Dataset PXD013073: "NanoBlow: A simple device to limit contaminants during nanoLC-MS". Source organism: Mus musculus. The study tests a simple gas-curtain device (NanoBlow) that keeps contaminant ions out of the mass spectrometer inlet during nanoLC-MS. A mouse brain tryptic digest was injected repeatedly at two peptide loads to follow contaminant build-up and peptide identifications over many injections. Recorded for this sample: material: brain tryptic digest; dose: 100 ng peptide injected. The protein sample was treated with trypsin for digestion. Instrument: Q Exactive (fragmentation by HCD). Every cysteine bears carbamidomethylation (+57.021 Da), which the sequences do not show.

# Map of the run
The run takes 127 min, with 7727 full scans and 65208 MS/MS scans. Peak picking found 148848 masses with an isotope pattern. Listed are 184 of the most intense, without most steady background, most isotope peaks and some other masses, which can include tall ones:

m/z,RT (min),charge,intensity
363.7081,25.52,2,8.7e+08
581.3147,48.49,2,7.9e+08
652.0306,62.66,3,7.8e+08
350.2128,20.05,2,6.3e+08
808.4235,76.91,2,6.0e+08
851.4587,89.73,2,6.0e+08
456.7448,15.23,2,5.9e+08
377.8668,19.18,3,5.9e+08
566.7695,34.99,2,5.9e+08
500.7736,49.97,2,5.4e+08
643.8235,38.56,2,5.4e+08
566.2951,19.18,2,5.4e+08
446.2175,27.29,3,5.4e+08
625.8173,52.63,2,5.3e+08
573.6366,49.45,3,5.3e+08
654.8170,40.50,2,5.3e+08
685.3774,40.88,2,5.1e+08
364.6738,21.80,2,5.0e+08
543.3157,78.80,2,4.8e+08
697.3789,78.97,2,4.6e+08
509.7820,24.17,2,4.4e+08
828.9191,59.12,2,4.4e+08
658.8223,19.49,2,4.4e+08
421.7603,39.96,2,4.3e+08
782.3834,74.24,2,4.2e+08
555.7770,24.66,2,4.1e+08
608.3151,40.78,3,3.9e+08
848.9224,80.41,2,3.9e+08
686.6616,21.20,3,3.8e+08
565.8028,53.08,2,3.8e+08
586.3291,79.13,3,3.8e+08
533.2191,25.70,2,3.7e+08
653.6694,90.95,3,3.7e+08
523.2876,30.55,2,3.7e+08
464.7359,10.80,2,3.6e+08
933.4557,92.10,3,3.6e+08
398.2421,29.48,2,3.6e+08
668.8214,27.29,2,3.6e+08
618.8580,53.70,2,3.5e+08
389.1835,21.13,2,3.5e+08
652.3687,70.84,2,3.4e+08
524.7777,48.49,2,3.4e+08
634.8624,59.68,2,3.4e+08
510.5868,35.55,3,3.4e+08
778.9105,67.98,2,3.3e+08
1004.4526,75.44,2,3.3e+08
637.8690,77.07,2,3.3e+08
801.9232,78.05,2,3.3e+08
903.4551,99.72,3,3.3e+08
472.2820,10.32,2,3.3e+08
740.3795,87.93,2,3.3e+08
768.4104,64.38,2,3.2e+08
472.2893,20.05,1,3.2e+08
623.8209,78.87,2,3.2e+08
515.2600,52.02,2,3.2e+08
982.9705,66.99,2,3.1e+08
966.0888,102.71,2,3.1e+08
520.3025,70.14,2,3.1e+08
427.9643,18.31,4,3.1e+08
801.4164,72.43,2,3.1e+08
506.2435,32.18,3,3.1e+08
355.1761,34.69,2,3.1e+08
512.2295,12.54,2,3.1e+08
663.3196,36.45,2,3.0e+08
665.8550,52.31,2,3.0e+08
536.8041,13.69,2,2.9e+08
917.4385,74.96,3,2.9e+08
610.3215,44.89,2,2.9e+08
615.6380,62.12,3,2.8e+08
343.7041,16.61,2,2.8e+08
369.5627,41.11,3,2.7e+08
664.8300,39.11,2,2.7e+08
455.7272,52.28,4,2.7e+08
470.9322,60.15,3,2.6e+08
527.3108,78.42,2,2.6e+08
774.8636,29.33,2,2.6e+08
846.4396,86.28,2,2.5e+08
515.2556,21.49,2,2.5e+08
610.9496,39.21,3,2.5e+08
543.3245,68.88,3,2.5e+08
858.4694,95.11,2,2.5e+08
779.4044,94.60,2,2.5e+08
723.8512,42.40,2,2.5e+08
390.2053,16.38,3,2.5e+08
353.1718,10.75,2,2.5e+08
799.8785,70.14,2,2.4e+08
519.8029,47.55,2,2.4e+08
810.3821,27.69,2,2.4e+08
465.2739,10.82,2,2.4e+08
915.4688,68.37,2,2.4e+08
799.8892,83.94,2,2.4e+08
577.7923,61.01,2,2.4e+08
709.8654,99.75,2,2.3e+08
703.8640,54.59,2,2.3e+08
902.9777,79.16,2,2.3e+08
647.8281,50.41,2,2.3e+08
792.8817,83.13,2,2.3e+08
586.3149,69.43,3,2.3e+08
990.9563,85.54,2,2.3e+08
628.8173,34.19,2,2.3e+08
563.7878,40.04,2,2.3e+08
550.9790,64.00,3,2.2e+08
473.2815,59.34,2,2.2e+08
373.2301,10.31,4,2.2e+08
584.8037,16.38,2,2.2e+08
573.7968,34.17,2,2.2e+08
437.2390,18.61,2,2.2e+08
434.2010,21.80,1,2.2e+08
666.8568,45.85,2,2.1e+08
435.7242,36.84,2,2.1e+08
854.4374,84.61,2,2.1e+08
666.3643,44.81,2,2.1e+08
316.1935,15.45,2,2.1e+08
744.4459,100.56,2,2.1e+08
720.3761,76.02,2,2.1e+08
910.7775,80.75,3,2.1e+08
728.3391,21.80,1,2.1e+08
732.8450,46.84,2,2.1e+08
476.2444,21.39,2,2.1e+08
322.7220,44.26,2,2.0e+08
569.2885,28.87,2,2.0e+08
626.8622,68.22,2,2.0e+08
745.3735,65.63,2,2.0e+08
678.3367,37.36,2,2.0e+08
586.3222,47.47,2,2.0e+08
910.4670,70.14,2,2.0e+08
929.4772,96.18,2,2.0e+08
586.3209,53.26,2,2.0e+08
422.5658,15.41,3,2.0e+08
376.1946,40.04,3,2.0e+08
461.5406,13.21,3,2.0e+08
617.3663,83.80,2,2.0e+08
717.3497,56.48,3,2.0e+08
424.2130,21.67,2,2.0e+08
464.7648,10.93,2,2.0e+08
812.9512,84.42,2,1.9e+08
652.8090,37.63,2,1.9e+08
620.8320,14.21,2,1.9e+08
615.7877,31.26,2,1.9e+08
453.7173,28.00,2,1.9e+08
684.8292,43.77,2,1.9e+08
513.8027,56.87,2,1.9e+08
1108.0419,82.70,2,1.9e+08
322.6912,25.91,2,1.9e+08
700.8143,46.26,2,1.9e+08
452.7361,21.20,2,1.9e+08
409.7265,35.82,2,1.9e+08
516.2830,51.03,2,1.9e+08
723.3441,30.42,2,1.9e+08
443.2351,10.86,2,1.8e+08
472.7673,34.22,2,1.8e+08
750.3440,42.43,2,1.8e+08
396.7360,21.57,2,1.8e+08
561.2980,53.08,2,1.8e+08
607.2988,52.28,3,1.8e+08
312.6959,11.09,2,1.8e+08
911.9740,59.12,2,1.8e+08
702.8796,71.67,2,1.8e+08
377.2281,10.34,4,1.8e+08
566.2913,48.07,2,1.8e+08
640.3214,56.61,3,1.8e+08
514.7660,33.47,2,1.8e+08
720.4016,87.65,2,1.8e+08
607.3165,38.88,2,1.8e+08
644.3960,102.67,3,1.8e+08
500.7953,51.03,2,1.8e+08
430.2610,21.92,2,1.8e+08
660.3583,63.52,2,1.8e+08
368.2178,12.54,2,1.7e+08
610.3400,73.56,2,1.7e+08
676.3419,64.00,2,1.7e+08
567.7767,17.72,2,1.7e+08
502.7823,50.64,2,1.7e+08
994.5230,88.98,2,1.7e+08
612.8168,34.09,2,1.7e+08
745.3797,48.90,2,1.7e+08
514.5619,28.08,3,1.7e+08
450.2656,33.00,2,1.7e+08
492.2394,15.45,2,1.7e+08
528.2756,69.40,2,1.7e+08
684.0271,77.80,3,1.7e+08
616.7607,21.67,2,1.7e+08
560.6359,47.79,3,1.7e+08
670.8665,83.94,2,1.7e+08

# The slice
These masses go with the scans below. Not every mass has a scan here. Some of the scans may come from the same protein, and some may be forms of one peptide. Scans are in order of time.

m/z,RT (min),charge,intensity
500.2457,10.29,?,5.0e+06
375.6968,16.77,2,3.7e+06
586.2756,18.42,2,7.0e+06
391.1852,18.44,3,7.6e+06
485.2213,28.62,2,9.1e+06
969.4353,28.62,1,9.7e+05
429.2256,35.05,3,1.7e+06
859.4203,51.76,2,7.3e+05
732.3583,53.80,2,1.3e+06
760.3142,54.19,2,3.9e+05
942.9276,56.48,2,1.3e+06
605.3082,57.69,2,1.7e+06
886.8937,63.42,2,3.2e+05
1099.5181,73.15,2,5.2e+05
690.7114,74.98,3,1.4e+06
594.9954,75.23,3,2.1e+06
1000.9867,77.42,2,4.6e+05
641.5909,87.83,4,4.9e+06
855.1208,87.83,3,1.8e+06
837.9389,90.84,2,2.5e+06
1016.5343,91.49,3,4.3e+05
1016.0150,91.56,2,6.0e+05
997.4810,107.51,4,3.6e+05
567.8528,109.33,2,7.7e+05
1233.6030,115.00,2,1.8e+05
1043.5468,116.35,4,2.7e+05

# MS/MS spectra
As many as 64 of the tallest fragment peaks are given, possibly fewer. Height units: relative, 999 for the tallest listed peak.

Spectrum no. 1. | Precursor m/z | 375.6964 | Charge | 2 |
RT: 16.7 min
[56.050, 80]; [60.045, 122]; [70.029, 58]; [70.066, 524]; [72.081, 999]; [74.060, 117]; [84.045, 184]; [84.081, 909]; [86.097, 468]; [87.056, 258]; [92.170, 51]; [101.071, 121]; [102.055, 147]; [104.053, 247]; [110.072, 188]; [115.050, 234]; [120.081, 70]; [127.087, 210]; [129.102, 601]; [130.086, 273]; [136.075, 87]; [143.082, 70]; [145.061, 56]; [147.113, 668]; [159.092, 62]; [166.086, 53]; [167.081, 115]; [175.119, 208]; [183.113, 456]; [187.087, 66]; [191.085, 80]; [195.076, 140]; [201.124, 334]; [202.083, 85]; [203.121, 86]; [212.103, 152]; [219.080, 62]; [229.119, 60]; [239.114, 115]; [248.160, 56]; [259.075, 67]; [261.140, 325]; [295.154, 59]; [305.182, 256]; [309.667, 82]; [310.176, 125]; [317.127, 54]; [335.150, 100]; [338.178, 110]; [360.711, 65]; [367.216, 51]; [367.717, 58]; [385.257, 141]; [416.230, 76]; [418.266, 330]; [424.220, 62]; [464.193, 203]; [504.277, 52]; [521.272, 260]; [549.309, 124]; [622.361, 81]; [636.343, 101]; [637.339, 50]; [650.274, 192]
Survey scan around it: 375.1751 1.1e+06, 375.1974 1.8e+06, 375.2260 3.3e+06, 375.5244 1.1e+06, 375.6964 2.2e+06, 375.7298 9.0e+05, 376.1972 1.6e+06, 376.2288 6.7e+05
What each peak is: y1 147.113, y2 248.160, y3 305.182, y4 418.266, y5 549.309, y6 636.343, b2 115.050, b3 202.083, y1-H2O 129.102, y1-NH3 130.086, y4-NH3^2 201.124, y6-H2O^2 309.667, y7-H2O^2 338.178, a2 87.056, immonium S 60.045, immonium T 74.060, immonium K-NH3 84.081, immonium L/I 86.097, immonium M 104.053
Rank 1: GGSMLGTK, 0.99
Protein: ATP-dependent 6-phosphofructokinase, liver type (Pfkl, P12382)

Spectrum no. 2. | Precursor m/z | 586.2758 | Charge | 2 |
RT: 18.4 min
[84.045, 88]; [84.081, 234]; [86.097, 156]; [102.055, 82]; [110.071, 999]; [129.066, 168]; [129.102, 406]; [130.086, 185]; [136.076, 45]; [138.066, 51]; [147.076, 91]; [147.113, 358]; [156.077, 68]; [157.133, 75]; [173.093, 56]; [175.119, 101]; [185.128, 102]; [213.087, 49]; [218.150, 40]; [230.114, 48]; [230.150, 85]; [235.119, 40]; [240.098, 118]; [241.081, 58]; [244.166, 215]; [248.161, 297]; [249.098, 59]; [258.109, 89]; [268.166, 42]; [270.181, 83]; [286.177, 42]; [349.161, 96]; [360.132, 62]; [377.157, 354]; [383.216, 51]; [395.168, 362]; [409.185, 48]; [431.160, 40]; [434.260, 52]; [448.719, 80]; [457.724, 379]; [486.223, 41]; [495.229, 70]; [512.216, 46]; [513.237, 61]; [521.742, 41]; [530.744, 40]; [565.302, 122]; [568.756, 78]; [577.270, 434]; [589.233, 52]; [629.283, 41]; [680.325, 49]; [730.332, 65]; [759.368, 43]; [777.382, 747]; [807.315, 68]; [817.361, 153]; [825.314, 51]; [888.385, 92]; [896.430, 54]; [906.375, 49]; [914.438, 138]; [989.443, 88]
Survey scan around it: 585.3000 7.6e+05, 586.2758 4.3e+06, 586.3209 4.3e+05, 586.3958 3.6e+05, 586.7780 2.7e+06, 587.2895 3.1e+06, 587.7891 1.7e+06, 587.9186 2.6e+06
What each peak is: y1 147.113, y2 248.161, y4 434.260, y5 565.302, y6 680.325, y7 777.382, y8 914.438, y8^2 457.724, b2 258.109, b3 395.168, b7 825.314, y1-H2O 129.102, y1-NH3 130.086, y2-H2O 230.150, y7-H2O 759.368, y8-H2O 896.430, y8-H2O^2 448.719, y9-NH3^2 513.237, b2-H2O 240.098, b2-NH3 241.081, b3-H2O 377.157, b5-H2O 589.233, b7-H2O 807.315, b8-H2O 906.375, a1 102.055, a2 230.114, prec-H2O^2 577.270, int(PD) 213.087, int(HP) 235.119, int(PDMS) 431.160, immonium E-H2O 84.045, immonium K-NH3 84.081, immonium H 110.071
Rank 1: EQHPDMSVTK, 0.99
Protein: Band 4.1-like protein 3 (Epb41l3, Q9WV92) (or a close relative)

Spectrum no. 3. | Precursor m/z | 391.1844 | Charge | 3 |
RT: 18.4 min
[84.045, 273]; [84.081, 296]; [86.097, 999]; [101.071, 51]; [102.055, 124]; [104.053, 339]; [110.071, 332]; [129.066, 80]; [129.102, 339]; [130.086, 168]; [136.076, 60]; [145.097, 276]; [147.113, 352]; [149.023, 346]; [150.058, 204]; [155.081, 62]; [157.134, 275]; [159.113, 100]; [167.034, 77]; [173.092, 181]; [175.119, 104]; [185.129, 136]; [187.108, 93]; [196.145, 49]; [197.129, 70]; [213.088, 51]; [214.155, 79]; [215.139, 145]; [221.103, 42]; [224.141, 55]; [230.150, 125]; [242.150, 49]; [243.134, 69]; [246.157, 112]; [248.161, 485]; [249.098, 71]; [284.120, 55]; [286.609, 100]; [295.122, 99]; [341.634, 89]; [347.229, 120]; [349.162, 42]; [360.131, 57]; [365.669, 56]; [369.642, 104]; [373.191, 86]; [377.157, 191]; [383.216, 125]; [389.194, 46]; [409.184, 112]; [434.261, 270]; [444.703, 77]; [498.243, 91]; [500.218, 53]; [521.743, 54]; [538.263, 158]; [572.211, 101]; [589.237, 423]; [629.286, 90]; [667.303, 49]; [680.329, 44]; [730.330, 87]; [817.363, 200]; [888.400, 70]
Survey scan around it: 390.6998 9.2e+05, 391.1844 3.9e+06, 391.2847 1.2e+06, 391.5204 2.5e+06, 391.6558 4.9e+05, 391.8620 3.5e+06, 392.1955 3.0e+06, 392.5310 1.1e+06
Same neutral mass as scan 2, in a different charge state and at about the same time. The peaks in common include scan 2's y1, y2, y4 and y6.
What each peak is: y1 147.113, y2 248.161, y3 347.229, y4 434.261, y6 680.329, y7^2 389.194, y1-H2O 129.102, y1-NH3 130.086, y2-H2O 230.150, b3-H2O 377.157, b5-H2O 589.237, b5-H2O^2 295.122, a1 102.055, immonium E-H2O 84.045, immonium K-NH3 84.081, immonium Q 101.071, immonium M 104.053, immonium H 110.071
Rank 1: EQHPDMSVTK, 0.99
Protein: Band 4.1-like protein 3 (Epb41l3, Q9WV92) (or a close relative)

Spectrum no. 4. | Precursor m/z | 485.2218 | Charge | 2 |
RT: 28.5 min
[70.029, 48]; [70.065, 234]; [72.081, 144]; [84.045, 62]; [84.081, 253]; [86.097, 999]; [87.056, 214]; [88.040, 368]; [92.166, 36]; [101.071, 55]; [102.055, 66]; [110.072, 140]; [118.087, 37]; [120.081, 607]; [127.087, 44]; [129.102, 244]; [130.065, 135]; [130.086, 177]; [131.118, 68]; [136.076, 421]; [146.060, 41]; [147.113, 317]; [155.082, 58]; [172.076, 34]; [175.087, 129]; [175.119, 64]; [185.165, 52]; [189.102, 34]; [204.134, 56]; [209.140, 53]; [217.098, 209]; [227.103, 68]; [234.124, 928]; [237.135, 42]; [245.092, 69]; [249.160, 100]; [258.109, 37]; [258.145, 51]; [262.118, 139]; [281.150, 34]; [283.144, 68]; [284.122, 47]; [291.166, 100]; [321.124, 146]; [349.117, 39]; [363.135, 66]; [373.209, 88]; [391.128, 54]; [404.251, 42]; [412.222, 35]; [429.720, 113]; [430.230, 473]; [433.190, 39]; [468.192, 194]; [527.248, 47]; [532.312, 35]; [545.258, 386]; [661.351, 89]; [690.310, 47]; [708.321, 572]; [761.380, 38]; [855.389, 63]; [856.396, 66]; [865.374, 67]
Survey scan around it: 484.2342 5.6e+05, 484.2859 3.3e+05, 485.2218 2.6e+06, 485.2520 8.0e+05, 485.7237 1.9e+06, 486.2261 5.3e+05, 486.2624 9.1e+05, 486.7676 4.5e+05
What each peak is: y1 147.113, y3 373.209, y4 430.230, y5 545.258, y6 708.321, y7 855.389, b2 262.118, y1-H2O 129.102, y1-NH3 130.086, y2-H2O 258.145, y4-H2O 412.222, y5-H2O 527.248, y6-H2O 690.310, b2-NH3 245.092, a1 87.056, a2 234.124, int(GP-CO) 127.087, int(GP) 155.082, int(PE) 227.103, int(GPE) 284.122, immonium P 70.065, immonium E-H2O 84.045, immonium K-NH3 84.081, immonium D 88.040, immonium E 102.055, immonium F 120.081, immonium Y 136.076, y7 M+1 856.396
Rank 1: NFYDGPEK, 0.99
Protein: NADH dehydrogenase [ubiquinone] 1 beta subcomplex subunit 5, mitochondrial (Ndufb5, Q9CQH3)

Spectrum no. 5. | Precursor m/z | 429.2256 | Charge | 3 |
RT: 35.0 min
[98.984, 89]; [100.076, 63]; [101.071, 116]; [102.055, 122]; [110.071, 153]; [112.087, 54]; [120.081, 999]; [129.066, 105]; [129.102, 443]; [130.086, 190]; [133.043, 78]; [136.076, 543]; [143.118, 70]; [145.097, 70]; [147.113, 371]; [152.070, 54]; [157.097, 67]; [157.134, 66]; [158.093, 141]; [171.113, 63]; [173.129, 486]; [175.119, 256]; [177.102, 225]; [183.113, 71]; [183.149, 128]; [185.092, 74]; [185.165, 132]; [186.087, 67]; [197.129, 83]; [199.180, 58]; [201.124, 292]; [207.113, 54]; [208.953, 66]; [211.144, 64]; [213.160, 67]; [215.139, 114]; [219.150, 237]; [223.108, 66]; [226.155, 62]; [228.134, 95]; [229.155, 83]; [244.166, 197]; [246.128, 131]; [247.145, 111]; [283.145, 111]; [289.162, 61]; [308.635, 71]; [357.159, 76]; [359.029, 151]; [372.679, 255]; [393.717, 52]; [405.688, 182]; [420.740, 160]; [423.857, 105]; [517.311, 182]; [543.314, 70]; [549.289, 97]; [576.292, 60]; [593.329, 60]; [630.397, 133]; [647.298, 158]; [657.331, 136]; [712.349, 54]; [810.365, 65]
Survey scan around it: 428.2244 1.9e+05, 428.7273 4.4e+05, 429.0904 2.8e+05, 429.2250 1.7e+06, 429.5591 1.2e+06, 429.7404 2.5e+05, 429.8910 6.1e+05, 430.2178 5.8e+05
What each peak is: y1 175.119, y6 657.331, y7^2 372.679, y1-NH3 158.093, b2-H2O 185.092, immonium Q 101.071, immonium E 102.055, immonium R-NH3 112.087
Rank 1: TTEPLSDQAAPR, 0.60 / DSIPSKEGDIPK, 0.05 / another sequence or form, 0.35
More than one peptide fits the precursor and some of the fragments.
Protein: ATM interactor (Atmin, Q6P9S1), if the peptide is right

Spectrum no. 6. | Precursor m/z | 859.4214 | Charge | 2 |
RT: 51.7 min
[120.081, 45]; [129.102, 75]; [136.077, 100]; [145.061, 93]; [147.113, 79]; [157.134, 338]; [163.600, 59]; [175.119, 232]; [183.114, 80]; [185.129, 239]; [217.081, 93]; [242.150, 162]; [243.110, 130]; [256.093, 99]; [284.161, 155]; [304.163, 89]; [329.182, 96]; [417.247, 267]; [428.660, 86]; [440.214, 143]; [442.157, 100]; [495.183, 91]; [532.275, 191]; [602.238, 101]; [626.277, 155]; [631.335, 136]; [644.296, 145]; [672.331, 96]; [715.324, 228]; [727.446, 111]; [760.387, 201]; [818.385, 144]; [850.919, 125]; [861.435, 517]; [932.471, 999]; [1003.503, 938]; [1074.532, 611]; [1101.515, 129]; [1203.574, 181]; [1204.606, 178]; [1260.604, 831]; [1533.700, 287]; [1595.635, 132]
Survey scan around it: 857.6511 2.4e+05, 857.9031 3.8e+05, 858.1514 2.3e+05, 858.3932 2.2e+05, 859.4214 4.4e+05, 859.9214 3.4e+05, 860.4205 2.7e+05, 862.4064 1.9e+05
What each peak is: y1 175.119, y2 304.163, y3 417.247, y4 532.275, y5 631.335, y6 760.387, y7 861.435, y8 932.471, y9 1003.503, y10 1074.532, y11 1203.574, y12 1260.604, y15 1533.700, b2 185.129, b3 242.150, b4 329.182, b7 644.296, b8 715.324, b5-H2O 440.214, b7-H2O 626.277, a2 157.134, int(GS) 145.061, int(SE) 217.081
Rank 1: ALGSEGEAAATEVDLER, 0.99
Protein: STE20-like serine/threonine-protein kinase (Slk, O54988)

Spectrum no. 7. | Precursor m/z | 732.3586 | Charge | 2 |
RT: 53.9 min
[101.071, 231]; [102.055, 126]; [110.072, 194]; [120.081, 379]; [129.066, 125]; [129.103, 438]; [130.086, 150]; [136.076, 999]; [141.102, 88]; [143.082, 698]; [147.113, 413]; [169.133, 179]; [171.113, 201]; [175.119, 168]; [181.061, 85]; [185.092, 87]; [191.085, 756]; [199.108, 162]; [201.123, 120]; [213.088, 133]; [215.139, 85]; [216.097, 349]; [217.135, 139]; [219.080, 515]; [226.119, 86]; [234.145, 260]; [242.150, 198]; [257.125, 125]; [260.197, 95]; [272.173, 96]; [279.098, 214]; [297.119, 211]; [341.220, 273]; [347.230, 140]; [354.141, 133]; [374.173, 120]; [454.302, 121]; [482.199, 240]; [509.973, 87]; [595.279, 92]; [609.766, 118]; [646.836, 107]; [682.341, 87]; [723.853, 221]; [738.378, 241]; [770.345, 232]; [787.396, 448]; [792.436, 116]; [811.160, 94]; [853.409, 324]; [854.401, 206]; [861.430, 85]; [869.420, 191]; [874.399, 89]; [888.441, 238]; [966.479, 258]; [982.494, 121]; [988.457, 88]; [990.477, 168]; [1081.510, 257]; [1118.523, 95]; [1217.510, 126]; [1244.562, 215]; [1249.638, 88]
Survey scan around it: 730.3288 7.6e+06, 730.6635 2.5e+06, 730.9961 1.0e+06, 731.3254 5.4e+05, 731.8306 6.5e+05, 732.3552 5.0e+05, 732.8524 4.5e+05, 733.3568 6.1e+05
What each peak is: y1 147.113, y7 770.345, y8 869.420, y9 982.494, b5 482.199, b6 595.279, y1-H2O 129.103, y1-NH3 130.086, b3-NH3 297.119, b4-NH3 354.141, a1 101.071, immonium F 120.081
Rank 1: QGQGQ(-17.03)LVTCSGAFK, 0.25 / TPFQENDGDSLLK, 0.10 / QGQ(-17.03)GQLVTCSGAFK, 0.10 / another sequence or form, 0.55
Protein: DNA damage-binding protein 1 (Ddb1, Q3U1J4), if the peptide is right

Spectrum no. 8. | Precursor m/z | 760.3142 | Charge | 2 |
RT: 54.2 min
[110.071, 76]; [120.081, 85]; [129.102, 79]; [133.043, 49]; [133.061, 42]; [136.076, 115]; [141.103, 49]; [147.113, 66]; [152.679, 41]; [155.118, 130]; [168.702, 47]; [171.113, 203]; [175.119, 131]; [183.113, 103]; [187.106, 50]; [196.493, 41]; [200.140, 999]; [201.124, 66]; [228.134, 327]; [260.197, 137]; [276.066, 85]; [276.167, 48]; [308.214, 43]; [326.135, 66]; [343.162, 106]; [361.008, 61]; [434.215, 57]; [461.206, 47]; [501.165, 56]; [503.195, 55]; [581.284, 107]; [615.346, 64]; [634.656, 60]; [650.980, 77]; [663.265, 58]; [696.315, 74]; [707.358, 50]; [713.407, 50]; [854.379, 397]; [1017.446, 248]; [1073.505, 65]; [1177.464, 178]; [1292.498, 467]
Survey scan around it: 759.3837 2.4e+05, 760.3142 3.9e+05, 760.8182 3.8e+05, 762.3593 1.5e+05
What each peak is: y1 175.119, y3 434.215, y4 581.284, y5 696.315, y7 854.379, y8 1017.446, y9 1177.464, y10 1292.498, b2 228.134, b3 343.162, b4 503.195, b3-NH3 326.135, a2 200.140, int(DC) 276.066, immonium F 120.081, immonium C(cam) 133.043, immonium Y 136.076
Rank 1: NIDCYGTDFCVR, 0.90
Protein: Membrane-bound acylglycerophosphatidylinositol O-acyltransferase MBOAT7 (Mboat7, Q8CHK3)

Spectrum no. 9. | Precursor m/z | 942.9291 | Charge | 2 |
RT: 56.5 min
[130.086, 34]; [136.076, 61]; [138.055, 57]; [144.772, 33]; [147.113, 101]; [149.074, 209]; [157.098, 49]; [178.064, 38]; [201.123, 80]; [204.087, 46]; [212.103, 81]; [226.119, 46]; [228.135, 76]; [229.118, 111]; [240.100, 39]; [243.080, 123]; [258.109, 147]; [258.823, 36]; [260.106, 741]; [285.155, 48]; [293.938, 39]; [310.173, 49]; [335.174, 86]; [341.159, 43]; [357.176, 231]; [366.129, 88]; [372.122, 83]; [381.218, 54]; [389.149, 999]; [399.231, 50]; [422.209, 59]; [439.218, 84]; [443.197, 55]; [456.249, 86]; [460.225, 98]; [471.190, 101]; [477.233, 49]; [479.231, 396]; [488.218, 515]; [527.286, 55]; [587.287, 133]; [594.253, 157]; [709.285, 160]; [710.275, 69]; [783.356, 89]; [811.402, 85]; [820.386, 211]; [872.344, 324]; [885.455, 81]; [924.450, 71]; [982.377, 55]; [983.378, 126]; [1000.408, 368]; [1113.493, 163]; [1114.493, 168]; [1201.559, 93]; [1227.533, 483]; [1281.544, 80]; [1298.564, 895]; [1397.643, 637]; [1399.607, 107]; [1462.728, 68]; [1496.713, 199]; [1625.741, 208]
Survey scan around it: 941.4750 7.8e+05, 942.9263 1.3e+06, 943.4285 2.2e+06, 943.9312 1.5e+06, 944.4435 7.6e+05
What each peak is: y1 147.113, y3 335.174, y4 422.209, y5 479.231, y6 594.253, y7 709.285, y8 872.344, y9 1000.408, y10 1113.493, y11 1227.533, y12 1298.564, y13 1397.643, y14 1496.713, y15 1625.741, b2 260.106, b3 389.149, b4 488.218, b5 587.287, b8 885.455, y1-NH3 130.086, y9-H2O 982.377, y9-NH3 983.378, y12-NH3 1281.544, b2-NH3 243.080, b3-NH3 372.122, b4-NH3 471.190, a4 460.225, int(EV-CO) 201.123, int(NL) 228.135, int(EV) 229.118, int(QE-H2O) 240.100, int(QE) 258.109, int(VAN) 285.155, int(QEV) 357.176, int(QEVV) 456.249, immonium Y 136.076, y10 M+1 1114.493
Rank 1: MQEVVANLQYDDGSGMK, 0.99
Protein: DNA damage-binding protein 1 (Ddb1, Q3U1J4)

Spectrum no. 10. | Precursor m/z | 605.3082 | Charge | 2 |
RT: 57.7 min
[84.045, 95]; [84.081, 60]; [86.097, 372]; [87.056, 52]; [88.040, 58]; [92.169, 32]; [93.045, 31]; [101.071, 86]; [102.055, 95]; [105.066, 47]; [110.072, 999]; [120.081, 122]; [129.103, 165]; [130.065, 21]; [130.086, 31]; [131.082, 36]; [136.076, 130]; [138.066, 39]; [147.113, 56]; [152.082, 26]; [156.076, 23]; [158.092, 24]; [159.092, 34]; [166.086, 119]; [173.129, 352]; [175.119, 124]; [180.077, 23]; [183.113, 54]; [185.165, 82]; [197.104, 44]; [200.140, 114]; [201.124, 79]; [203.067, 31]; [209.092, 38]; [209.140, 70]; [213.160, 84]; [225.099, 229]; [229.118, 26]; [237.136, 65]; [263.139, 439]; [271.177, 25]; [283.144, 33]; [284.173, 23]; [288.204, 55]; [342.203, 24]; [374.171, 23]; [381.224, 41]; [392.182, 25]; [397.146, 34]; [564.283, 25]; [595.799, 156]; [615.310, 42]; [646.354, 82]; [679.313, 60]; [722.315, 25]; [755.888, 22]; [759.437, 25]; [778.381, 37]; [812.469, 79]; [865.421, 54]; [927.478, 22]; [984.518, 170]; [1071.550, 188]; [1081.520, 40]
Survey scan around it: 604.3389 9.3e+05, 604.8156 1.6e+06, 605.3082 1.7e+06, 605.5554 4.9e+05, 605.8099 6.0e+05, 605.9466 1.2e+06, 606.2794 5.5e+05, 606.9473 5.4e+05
What each peak is: y1 175.119, y2 288.204, y6 812.469, y8 984.518, y9 1071.550, b2 225.099, b4 397.146, y1-NH3 158.092, y2-NH3 271.177, a2 197.104, prec-H2O^2 595.799, immonium L/I 86.097, immonium D 88.040, immonium H 110.072, immonium F 120.081, immonium Y 136.076
Rank 1: HSGDYFTLLR isolated at M+1, 0.85 / another sequence or form, 0.15

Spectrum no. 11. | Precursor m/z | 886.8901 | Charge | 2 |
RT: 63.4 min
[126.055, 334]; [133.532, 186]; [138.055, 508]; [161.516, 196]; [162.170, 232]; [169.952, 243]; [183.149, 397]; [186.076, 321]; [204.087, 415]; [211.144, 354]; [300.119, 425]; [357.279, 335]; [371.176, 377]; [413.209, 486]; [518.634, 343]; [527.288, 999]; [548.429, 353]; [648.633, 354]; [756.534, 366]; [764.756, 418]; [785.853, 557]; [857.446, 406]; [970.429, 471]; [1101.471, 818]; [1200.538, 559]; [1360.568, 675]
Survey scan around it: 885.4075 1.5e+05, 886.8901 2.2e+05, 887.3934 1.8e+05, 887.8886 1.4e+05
What each peak is: y8 970.429, y9 1101.471, y10 1200.538, y11 1360.568, y13^2 785.853, b3 300.119, int(PLC) 371.176
Rank 1: SDPLCVMYTQGMENK, 0.90
Protein: Copine-5 (Cpne5, Q8JZW4)

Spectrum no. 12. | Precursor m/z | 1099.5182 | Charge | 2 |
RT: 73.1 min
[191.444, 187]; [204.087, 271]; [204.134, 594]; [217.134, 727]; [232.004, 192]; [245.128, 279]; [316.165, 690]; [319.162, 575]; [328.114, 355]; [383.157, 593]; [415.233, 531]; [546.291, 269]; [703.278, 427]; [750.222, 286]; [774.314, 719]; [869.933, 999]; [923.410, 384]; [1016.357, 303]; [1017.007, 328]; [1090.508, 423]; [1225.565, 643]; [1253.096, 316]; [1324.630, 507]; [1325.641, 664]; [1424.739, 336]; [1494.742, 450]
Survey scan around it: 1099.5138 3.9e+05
What each peak is: -
Rank 1: none found

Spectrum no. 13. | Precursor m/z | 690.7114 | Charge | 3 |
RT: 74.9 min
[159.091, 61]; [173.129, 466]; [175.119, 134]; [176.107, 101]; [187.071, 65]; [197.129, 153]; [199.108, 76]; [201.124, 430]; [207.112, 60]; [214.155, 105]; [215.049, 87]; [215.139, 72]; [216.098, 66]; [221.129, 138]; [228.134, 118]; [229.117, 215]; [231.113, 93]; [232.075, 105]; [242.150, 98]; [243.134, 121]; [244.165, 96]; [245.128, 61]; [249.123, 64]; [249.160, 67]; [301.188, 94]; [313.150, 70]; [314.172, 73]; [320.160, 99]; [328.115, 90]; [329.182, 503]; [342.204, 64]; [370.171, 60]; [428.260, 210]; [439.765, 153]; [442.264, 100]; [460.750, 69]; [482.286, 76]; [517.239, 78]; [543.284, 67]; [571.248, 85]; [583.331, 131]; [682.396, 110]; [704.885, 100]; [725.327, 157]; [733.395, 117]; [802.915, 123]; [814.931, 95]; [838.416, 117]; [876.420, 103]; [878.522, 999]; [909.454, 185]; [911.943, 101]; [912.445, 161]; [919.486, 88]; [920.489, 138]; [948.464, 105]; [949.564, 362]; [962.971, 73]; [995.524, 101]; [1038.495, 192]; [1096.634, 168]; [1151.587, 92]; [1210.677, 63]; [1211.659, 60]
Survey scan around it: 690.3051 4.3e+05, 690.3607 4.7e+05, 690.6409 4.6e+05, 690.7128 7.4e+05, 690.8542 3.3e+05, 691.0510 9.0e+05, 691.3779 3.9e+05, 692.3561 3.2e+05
What each peak is: y1 175.119, y4 482.286, y5 583.331, y6 682.396, y8 878.522, y8^2 439.765, y9 949.564, y10 1096.634, y11 1210.677, y13^2 704.885, y14^2 733.395, y15^2 814.931, b2 201.124, b3 329.182, b4 442.264, a2 173.129, a3 301.188, int(PV) 197.129, int(PT) 199.108, int(QL-CO) 214.155, int(TN) 216.098, int(VQ) 228.134, int(QL) 242.150, int(PTN) 313.150, int(GPTN) 370.171
Rank 1: TVQLYGPTNFAPVVTHVAR, 0.99
Protein: Copine-5 (Cpne5, Q8JZW4)
Probably mixed in: EVIEAIAECAFK [z=2] - b2 229.117, b3 342.204, y6 725.327, y7 838.416, y8 909.454, y9 1038.495

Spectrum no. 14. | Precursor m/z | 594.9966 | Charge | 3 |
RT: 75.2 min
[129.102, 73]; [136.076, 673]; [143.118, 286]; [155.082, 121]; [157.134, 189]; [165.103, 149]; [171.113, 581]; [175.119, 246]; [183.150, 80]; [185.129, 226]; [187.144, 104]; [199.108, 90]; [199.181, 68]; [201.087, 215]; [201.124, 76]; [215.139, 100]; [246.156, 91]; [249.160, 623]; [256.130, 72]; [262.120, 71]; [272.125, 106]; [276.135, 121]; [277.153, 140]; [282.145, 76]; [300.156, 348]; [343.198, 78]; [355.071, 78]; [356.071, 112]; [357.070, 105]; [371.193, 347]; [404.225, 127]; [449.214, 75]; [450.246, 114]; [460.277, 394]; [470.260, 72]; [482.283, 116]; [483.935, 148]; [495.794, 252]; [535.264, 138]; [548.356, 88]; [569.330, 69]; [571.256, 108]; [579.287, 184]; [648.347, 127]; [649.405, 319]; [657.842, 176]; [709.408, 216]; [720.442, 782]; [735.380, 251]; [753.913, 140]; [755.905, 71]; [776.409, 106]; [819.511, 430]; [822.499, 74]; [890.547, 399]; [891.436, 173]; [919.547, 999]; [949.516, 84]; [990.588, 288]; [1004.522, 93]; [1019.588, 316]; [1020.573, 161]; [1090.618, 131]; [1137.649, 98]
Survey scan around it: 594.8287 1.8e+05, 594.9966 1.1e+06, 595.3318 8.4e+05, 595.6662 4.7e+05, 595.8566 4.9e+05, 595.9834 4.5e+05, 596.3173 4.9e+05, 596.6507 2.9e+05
What each peak is: y1 175.119, y2 246.156, y4 482.283, y6 709.408, y7 822.499, y8 919.547, y8^2 460.277, y9 990.588, y9^2 495.794, y10 1137.649, y10^2 569.330, y13^3 483.935, y14^2 753.913, b2 277.153, a2 249.160, int(GPT) 256.130, immonium Y 136.076
Rank 1: LYGPTNFAPIINHVAR, 0.99
Protein: Copine-1 (Cpne1, Q8C166)
Probably mixed in: VAEAVATFLIR [z=2] - b2 171.113, b3 300.156, b4 371.193, b5 470.260, y4 548.356, y5 649.405, y6 720.442, y7 819.511, y8 890.547, y9 1019.588, y10 1090.618

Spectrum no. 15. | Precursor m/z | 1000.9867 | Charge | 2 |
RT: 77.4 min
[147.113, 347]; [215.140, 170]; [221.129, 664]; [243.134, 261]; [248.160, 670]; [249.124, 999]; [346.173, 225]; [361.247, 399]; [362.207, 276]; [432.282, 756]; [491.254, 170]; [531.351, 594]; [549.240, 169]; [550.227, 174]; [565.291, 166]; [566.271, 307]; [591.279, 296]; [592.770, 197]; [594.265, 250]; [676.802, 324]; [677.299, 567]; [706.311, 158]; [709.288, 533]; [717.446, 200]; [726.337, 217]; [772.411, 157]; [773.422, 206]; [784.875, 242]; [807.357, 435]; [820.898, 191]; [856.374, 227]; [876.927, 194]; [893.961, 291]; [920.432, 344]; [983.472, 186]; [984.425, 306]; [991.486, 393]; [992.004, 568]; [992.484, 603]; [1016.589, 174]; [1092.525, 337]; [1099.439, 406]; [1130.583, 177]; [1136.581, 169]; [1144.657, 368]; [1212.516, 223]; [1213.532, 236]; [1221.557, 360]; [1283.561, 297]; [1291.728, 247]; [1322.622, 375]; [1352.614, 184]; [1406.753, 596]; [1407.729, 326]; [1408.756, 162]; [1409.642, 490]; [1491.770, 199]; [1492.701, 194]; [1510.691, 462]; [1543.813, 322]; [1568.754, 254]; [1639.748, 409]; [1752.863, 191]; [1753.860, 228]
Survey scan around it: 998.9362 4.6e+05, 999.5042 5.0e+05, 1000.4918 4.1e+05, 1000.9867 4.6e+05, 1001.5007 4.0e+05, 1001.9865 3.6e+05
What each peak is: y1 147.113, y4 591.279, y5 706.311, y6 807.357, y7 920.432, y8 991.486, y9 1092.525, y10 1221.557, y11 1322.622, y12 1409.642, y13 1510.691, y14 1639.748, y15^2 876.927, b2 249.124, b3 362.207, b4 491.254, y13-H2O 1492.701, a2 221.129
Rank 1: TFLETSTETALTN(+0.98)EWEK, 0.99
Protein: Band 4.1-like protein 3 (Epb41l3, Q9WV92)

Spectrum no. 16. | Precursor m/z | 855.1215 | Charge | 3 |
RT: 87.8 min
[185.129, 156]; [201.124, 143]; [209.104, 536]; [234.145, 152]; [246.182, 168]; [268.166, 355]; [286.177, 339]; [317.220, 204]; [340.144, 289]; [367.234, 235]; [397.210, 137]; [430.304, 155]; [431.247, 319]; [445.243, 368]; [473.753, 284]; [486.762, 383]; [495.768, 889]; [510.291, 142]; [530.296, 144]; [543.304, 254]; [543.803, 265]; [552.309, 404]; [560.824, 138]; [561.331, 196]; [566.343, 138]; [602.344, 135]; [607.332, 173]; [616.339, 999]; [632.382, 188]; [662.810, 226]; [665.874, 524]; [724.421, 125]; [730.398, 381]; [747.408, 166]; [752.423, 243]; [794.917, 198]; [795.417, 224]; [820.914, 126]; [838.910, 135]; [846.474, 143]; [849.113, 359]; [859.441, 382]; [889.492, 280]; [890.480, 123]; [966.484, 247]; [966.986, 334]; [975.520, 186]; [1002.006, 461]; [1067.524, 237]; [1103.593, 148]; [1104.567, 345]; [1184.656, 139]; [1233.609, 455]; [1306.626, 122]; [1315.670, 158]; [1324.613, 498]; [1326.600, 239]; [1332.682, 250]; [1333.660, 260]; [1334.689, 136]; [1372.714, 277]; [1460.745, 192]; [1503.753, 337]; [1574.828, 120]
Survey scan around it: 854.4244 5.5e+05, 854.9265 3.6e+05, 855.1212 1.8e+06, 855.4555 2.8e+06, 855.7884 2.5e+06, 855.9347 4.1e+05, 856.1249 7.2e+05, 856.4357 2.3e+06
What each peak is: y2 246.182, y3 317.220, y4 430.304, y6 632.382, y7 747.408, y8 846.474, y9 975.520, y10 1104.567, y11 1233.609, y12 1332.682, y13 1460.745, b5 566.343, b6 752.423, b7 889.492, b7^2 445.243, b8^2 495.768, b9^2 552.309, b10^2 616.339, b11^2 665.874, b12^2 730.398, b13^2 794.917, b14^2 859.441, b16^2 966.484, b17^2 1002.006, b18^2 1067.524, b8-H2O^2 486.762, b9-H2O^2 543.304, b9-NH3^2 543.803, b10-H2O^2 607.332, prec-H2O^3 849.113, int(IA) 185.129, b13^2 M+1 795.417, b16^2 M+1 966.986
Rank 1: RPIAQWHTLQVEEEVDAMLAVK, 0.98
Protein: Synaptotagmin-1 (Syt1, P46096)

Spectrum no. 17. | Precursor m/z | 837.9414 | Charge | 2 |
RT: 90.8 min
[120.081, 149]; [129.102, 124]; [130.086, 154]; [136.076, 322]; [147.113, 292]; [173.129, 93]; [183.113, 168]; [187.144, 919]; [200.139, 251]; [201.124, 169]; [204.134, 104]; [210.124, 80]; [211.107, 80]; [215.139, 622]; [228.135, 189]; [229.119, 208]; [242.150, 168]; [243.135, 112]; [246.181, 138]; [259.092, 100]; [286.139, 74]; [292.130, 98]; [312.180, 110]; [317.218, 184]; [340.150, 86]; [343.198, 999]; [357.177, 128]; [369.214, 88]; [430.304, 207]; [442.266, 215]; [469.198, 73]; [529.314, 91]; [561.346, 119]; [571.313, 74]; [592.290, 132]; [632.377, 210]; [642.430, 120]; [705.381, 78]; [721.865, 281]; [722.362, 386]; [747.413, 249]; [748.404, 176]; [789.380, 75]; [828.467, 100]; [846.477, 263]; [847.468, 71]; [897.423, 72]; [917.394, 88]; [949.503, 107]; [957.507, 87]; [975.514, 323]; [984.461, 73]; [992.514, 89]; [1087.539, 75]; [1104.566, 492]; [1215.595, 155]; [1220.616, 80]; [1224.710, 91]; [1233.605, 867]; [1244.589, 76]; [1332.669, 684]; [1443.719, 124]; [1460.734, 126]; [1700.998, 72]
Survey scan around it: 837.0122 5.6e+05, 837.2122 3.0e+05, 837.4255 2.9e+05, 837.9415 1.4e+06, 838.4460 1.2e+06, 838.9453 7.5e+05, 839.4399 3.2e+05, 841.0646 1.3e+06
Relative to scan 16, the neutral mass is about 888.47 Da lighter. Shared peaks include scan 16's y6, y7, y8, y9, y10, y11, y12 and y13.
What each peak is: y1 147.113, y2 246.181, y3 317.218, y4 430.304, y5 561.346, y6 632.377, y7 747.413, y8 846.477, y9 975.514, y10 1104.566, y11 1233.605, y12 1332.669, y13 1460.734, b2 215.139, b3 343.198, b4 442.266, b5 571.313, y1-H2O 129.102, y1-NH3 130.086, y8-H2O 828.467, y9-H2O 957.507, y10-NH3 1087.539, y11-H2O 1215.595, y13-NH3 1443.719, y13-H2O^2 721.865, y13-NH3^2 722.362, a2 187.144, int(QV-CO) 200.139, int(VE-CO) 201.124, int(VE-H2O) 211.107, int(QV) 228.135, int(VE) 229.119, int(LQ) 242.150, int(EE) 259.092, int(VDA) 286.139, int(QVE) 357.177
Rank 1: TLQVEEEVDAMLAVK, 0.99
Protein: Synaptotagmin-1 (Syt1, P46096)

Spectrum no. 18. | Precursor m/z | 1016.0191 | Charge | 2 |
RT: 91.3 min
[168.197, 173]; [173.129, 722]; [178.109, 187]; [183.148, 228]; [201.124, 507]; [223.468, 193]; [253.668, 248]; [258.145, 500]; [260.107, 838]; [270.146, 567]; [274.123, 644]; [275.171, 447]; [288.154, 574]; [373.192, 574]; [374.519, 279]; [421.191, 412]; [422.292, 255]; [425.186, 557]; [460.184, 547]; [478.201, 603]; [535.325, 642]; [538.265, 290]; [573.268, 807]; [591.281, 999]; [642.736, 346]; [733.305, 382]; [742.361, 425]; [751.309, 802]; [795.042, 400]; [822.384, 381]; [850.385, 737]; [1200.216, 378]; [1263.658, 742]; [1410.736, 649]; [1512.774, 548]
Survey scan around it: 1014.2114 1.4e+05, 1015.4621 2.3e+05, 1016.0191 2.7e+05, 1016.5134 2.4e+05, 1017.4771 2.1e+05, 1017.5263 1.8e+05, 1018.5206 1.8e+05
What each peak is: y2 275.171, y4 535.325, y10 1263.658, y11 1410.736, b2 201.124, b3 288.154, y2-NH3 258.145, b3-H2O 270.146, a2 173.129
Rank 1: SISMTTFTQQEIEFLQK, 0.90
Protein: Arf-GAP domain and FG repeat-containing protein 1 (Agfg1, Q8K2K6)

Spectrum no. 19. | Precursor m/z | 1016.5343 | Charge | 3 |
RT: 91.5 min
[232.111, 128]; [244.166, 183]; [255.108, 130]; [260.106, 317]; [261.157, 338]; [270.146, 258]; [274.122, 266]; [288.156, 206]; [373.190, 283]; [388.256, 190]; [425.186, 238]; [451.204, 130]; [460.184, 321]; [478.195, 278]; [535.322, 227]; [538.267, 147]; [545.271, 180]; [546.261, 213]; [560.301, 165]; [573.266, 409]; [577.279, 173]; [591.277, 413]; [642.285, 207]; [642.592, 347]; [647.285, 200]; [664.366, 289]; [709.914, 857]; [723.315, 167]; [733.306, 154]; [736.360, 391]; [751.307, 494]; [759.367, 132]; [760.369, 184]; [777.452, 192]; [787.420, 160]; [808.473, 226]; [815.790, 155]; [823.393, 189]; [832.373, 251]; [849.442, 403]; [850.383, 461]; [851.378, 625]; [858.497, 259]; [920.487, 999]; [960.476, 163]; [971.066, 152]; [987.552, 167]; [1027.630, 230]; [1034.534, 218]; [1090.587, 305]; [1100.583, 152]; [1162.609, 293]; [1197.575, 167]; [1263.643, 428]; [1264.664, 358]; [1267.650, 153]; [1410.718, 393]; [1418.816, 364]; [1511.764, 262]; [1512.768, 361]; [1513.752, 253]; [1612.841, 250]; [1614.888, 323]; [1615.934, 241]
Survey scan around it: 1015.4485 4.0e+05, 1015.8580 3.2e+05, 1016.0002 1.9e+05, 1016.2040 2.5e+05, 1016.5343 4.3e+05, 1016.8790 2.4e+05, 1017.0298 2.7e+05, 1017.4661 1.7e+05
What each peak is: y3 388.256, y4 535.322, y5 664.366, y6 777.452, y8 1034.534, y9 1162.609, y10 1263.643, y11 1410.718, y12 1511.764, y13 1612.841, y12 M+1 1512.768
Rank 1: GLNPPHRVKSISM(+15.99)TTFTQQEIEFLQK isolated at M+2, 0.55 / GLN(+0.98)PPHRVKSISM(+15.99)TTFTQQEIEFLQK isolated at M+1, 0.30 / another sequence or form, 0.15
The extra dalton could be deamidation or an isotope peak.
Protein: Arf-GAP domain and FG repeat-containing protein 1 (Agfg1, Q8K2K6)

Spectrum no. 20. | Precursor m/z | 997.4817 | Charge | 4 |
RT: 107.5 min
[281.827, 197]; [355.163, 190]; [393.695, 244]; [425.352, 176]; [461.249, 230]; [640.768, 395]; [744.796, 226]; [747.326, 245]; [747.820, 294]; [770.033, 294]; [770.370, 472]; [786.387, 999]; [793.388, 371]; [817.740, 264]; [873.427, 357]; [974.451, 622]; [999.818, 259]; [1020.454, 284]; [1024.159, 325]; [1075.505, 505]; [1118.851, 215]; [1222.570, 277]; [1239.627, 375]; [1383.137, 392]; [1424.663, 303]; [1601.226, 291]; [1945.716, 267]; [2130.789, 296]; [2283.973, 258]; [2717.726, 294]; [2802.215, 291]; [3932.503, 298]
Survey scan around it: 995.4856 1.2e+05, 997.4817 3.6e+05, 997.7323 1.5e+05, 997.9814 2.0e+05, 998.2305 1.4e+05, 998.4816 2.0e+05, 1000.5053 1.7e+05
What each peak is: y6 786.387, y6^2 393.695, y8 974.451, y9 1075.505, y10 1222.570, b21^3 793.388, int(PEQ) 355.163
Rank 1: ERPEISLPSDFEHTIHVGFDAVTGEFTGMPEQWAR isolated at M+1, 0.30 / ER(+0.98)PEISLPSDFEHTIHVGFDAVTGEFTGMPEQWAR, 0.05 / another sequence or form, 0.65
The extra dalton could be deamidation or an isotope peak.
Protein: Serine/threonine-protein kinase PAK 1 (Pak1, O88643), if the peptide is right

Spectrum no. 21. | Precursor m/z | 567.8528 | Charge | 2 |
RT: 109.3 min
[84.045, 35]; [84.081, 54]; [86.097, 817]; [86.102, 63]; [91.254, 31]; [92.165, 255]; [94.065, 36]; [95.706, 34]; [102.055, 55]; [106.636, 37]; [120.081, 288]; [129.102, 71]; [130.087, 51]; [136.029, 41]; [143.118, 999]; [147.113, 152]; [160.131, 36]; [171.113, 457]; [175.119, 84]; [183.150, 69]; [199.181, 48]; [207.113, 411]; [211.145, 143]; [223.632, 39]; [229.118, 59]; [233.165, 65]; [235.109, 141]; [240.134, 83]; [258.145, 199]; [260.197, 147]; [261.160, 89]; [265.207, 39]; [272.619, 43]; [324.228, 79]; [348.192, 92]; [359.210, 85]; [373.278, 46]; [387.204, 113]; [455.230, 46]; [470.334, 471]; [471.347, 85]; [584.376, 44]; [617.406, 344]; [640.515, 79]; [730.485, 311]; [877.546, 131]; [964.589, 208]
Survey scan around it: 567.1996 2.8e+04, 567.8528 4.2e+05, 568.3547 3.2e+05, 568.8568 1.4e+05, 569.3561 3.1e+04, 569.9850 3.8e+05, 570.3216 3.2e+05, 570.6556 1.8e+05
What each peak is: y1 147.113, y2 260.197, y3 373.278, y4 470.334, y5 617.406, y6 730.485, y7 877.546, y8 964.589, b2 171.113, b3 258.145, y1-H2O 129.102, y1-NH3 130.087, b3-H2O 240.134, b4-H2O 387.204, a2 143.118, int(PL-CO) 183.150, int(SF-CO) 207.113, int(PL) 211.145, int(FL-CO) 233.165, int(SF) 235.109, int(FL) 261.160, int(PLL) 324.228, int(LSF) 348.192, immonium K-NH3 84.081, immonium L/I 86.097, immonium F 120.081
Rank 1: GLSFLFPLLK, 0.99
Protein: Eukaryotic translation initiation factor 4 gamma 2 (Eif4g2, Q62448)

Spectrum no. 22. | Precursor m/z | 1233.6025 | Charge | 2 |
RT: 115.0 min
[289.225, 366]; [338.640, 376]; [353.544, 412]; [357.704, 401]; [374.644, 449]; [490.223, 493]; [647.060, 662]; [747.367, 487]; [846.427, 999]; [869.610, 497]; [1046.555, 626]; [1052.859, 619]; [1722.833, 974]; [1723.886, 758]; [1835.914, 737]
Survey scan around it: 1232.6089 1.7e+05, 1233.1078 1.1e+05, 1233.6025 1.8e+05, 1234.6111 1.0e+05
What each peak is: y4 490.223, y7 747.367, y8 846.427, y10 1046.555
Rank 1: NAADM(+15.99)ILLDDNFASIVTGVEQ(+0.98)GR, 0.55 / another sequence or form, 0.45
Protein: Potassium-transporting ATPase alpha chain 1 (Atp4a, Q64436), if the peptide is right

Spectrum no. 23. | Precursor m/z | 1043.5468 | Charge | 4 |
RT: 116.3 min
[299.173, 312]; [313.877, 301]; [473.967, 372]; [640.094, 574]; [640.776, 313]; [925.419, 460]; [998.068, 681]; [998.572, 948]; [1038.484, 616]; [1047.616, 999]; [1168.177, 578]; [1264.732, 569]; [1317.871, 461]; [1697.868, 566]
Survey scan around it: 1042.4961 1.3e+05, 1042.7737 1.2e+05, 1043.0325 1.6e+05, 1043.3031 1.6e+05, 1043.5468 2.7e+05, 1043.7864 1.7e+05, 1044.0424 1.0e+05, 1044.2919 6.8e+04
What each peak is: y12 1264.732, y19^2 998.068, y20^2 1047.616, y22^2 1168.177, int(LGQ) 299.173, y19^2 M+1 998.572
Rank 1: TPELGDDDFLGGAECSLGQIVSSQTLTLPLMLKPGKPAGR isolated at M+2, 0.60 / another sequence or form, 0.40
Protein: Copine-1 (Cpne1, Q8C166), if the peptide is right

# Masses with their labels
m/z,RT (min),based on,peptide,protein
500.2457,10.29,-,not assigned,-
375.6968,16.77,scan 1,GGSMLGTK,Pfkl
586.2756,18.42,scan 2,EQHPDMSVTK,Epb41l3 (or a close relative)
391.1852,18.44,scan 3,EQHPDMSVTK,Epb41l3 (or a close relative)
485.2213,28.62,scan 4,NFYDGPEK,Ndufb5
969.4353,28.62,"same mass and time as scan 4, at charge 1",NFYDGPEK,Ndufb5
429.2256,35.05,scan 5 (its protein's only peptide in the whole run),TTEPLSDQAAPR (uncertain),"Atmin, if the peptide is right (rests on one peptide)"
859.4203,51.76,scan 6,ALGSEGEAAATEVDLER,Slk
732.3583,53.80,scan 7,QGQGQ(-17.03)LVTCSGAFK (only a guess),"Ddb1, if the peptide is right"
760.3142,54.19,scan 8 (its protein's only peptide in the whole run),NIDCYGTDFCVR,Mboat7 (rests on one peptide)
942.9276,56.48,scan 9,MQEVVANLQYDDGSGMK,Ddb1
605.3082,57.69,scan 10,HSGDYFTLLR isolated at M+1,-
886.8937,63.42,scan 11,SDPLCVMYTQGMENK,Cpne5
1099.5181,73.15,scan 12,not assigned,-
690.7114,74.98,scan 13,TVQLYGPTNFAPVVTHVAR,Cpne5
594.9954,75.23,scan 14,LYGPTNFAPIINHVAR,Cpne1
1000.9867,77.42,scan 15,TFLETSTETALTN(+0.98)EWEK,Epb41l3
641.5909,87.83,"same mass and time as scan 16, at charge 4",RPIAQWHTLQVEEEVDAMLAVK,Syt1
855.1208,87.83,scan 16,RPIAQWHTLQVEEEVDAMLAVK,Syt1
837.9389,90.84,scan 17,TLQVEEEVDAMLAVK,Syt1
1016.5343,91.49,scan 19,GLNPPHRVKSISM(+15.99)TTFTQQEIEFLQK isolated at M+2 (uncertain),Agfg1
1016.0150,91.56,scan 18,SISMTTFTQQEIEFLQK,Agfg1
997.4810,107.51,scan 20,ERPEISLPSDFEHTIHVGFDAVTGEFTGMPEQWAR isolated at M+1 (only a guess),"Pak1, if the peptide is right"
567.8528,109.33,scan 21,GLSFLFPLLK,Eif4g2
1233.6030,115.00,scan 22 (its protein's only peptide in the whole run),NAADM(+15.99)ILLDDNFASIVTGVEQ(+0.98)GR (uncertain),"Atp4a, if the peptide is right (rests on one peptide)"
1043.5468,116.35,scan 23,TPELGDDDFLGGAECSLGQIVSSQTLTLPLMLKPGKPAGR isolated at M+2 (uncertain),"Cpne1, if the peptide is right"

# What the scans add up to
- Scans 2, 3 and 15: 2 peptides of Band 4.1-like protein 3 (Epb41l3, Q9WV92). These scans cover residues 580-596 and 904-913 of its 929 residues. 1 of the peptides could also come from a close relative.
- Scans 11 and 13: 2 peptides of Copine-5 (Cpne5, Q8JZW4). These scans cover residues 43-57 and 425-443 of its 593 residues.
- Scans 16 and 17: 2 peptides of Synaptotagmin-1 (Syt1, P46096). These scans cover residues 399-420 of its 421 residues.
- Scans 18 and 19: 2 peptides of Arf-GAP domain and FG repeat-containing protein 1 (Agfg1, Q8K2K6). These scans cover residues 58-83 of its 561 residues.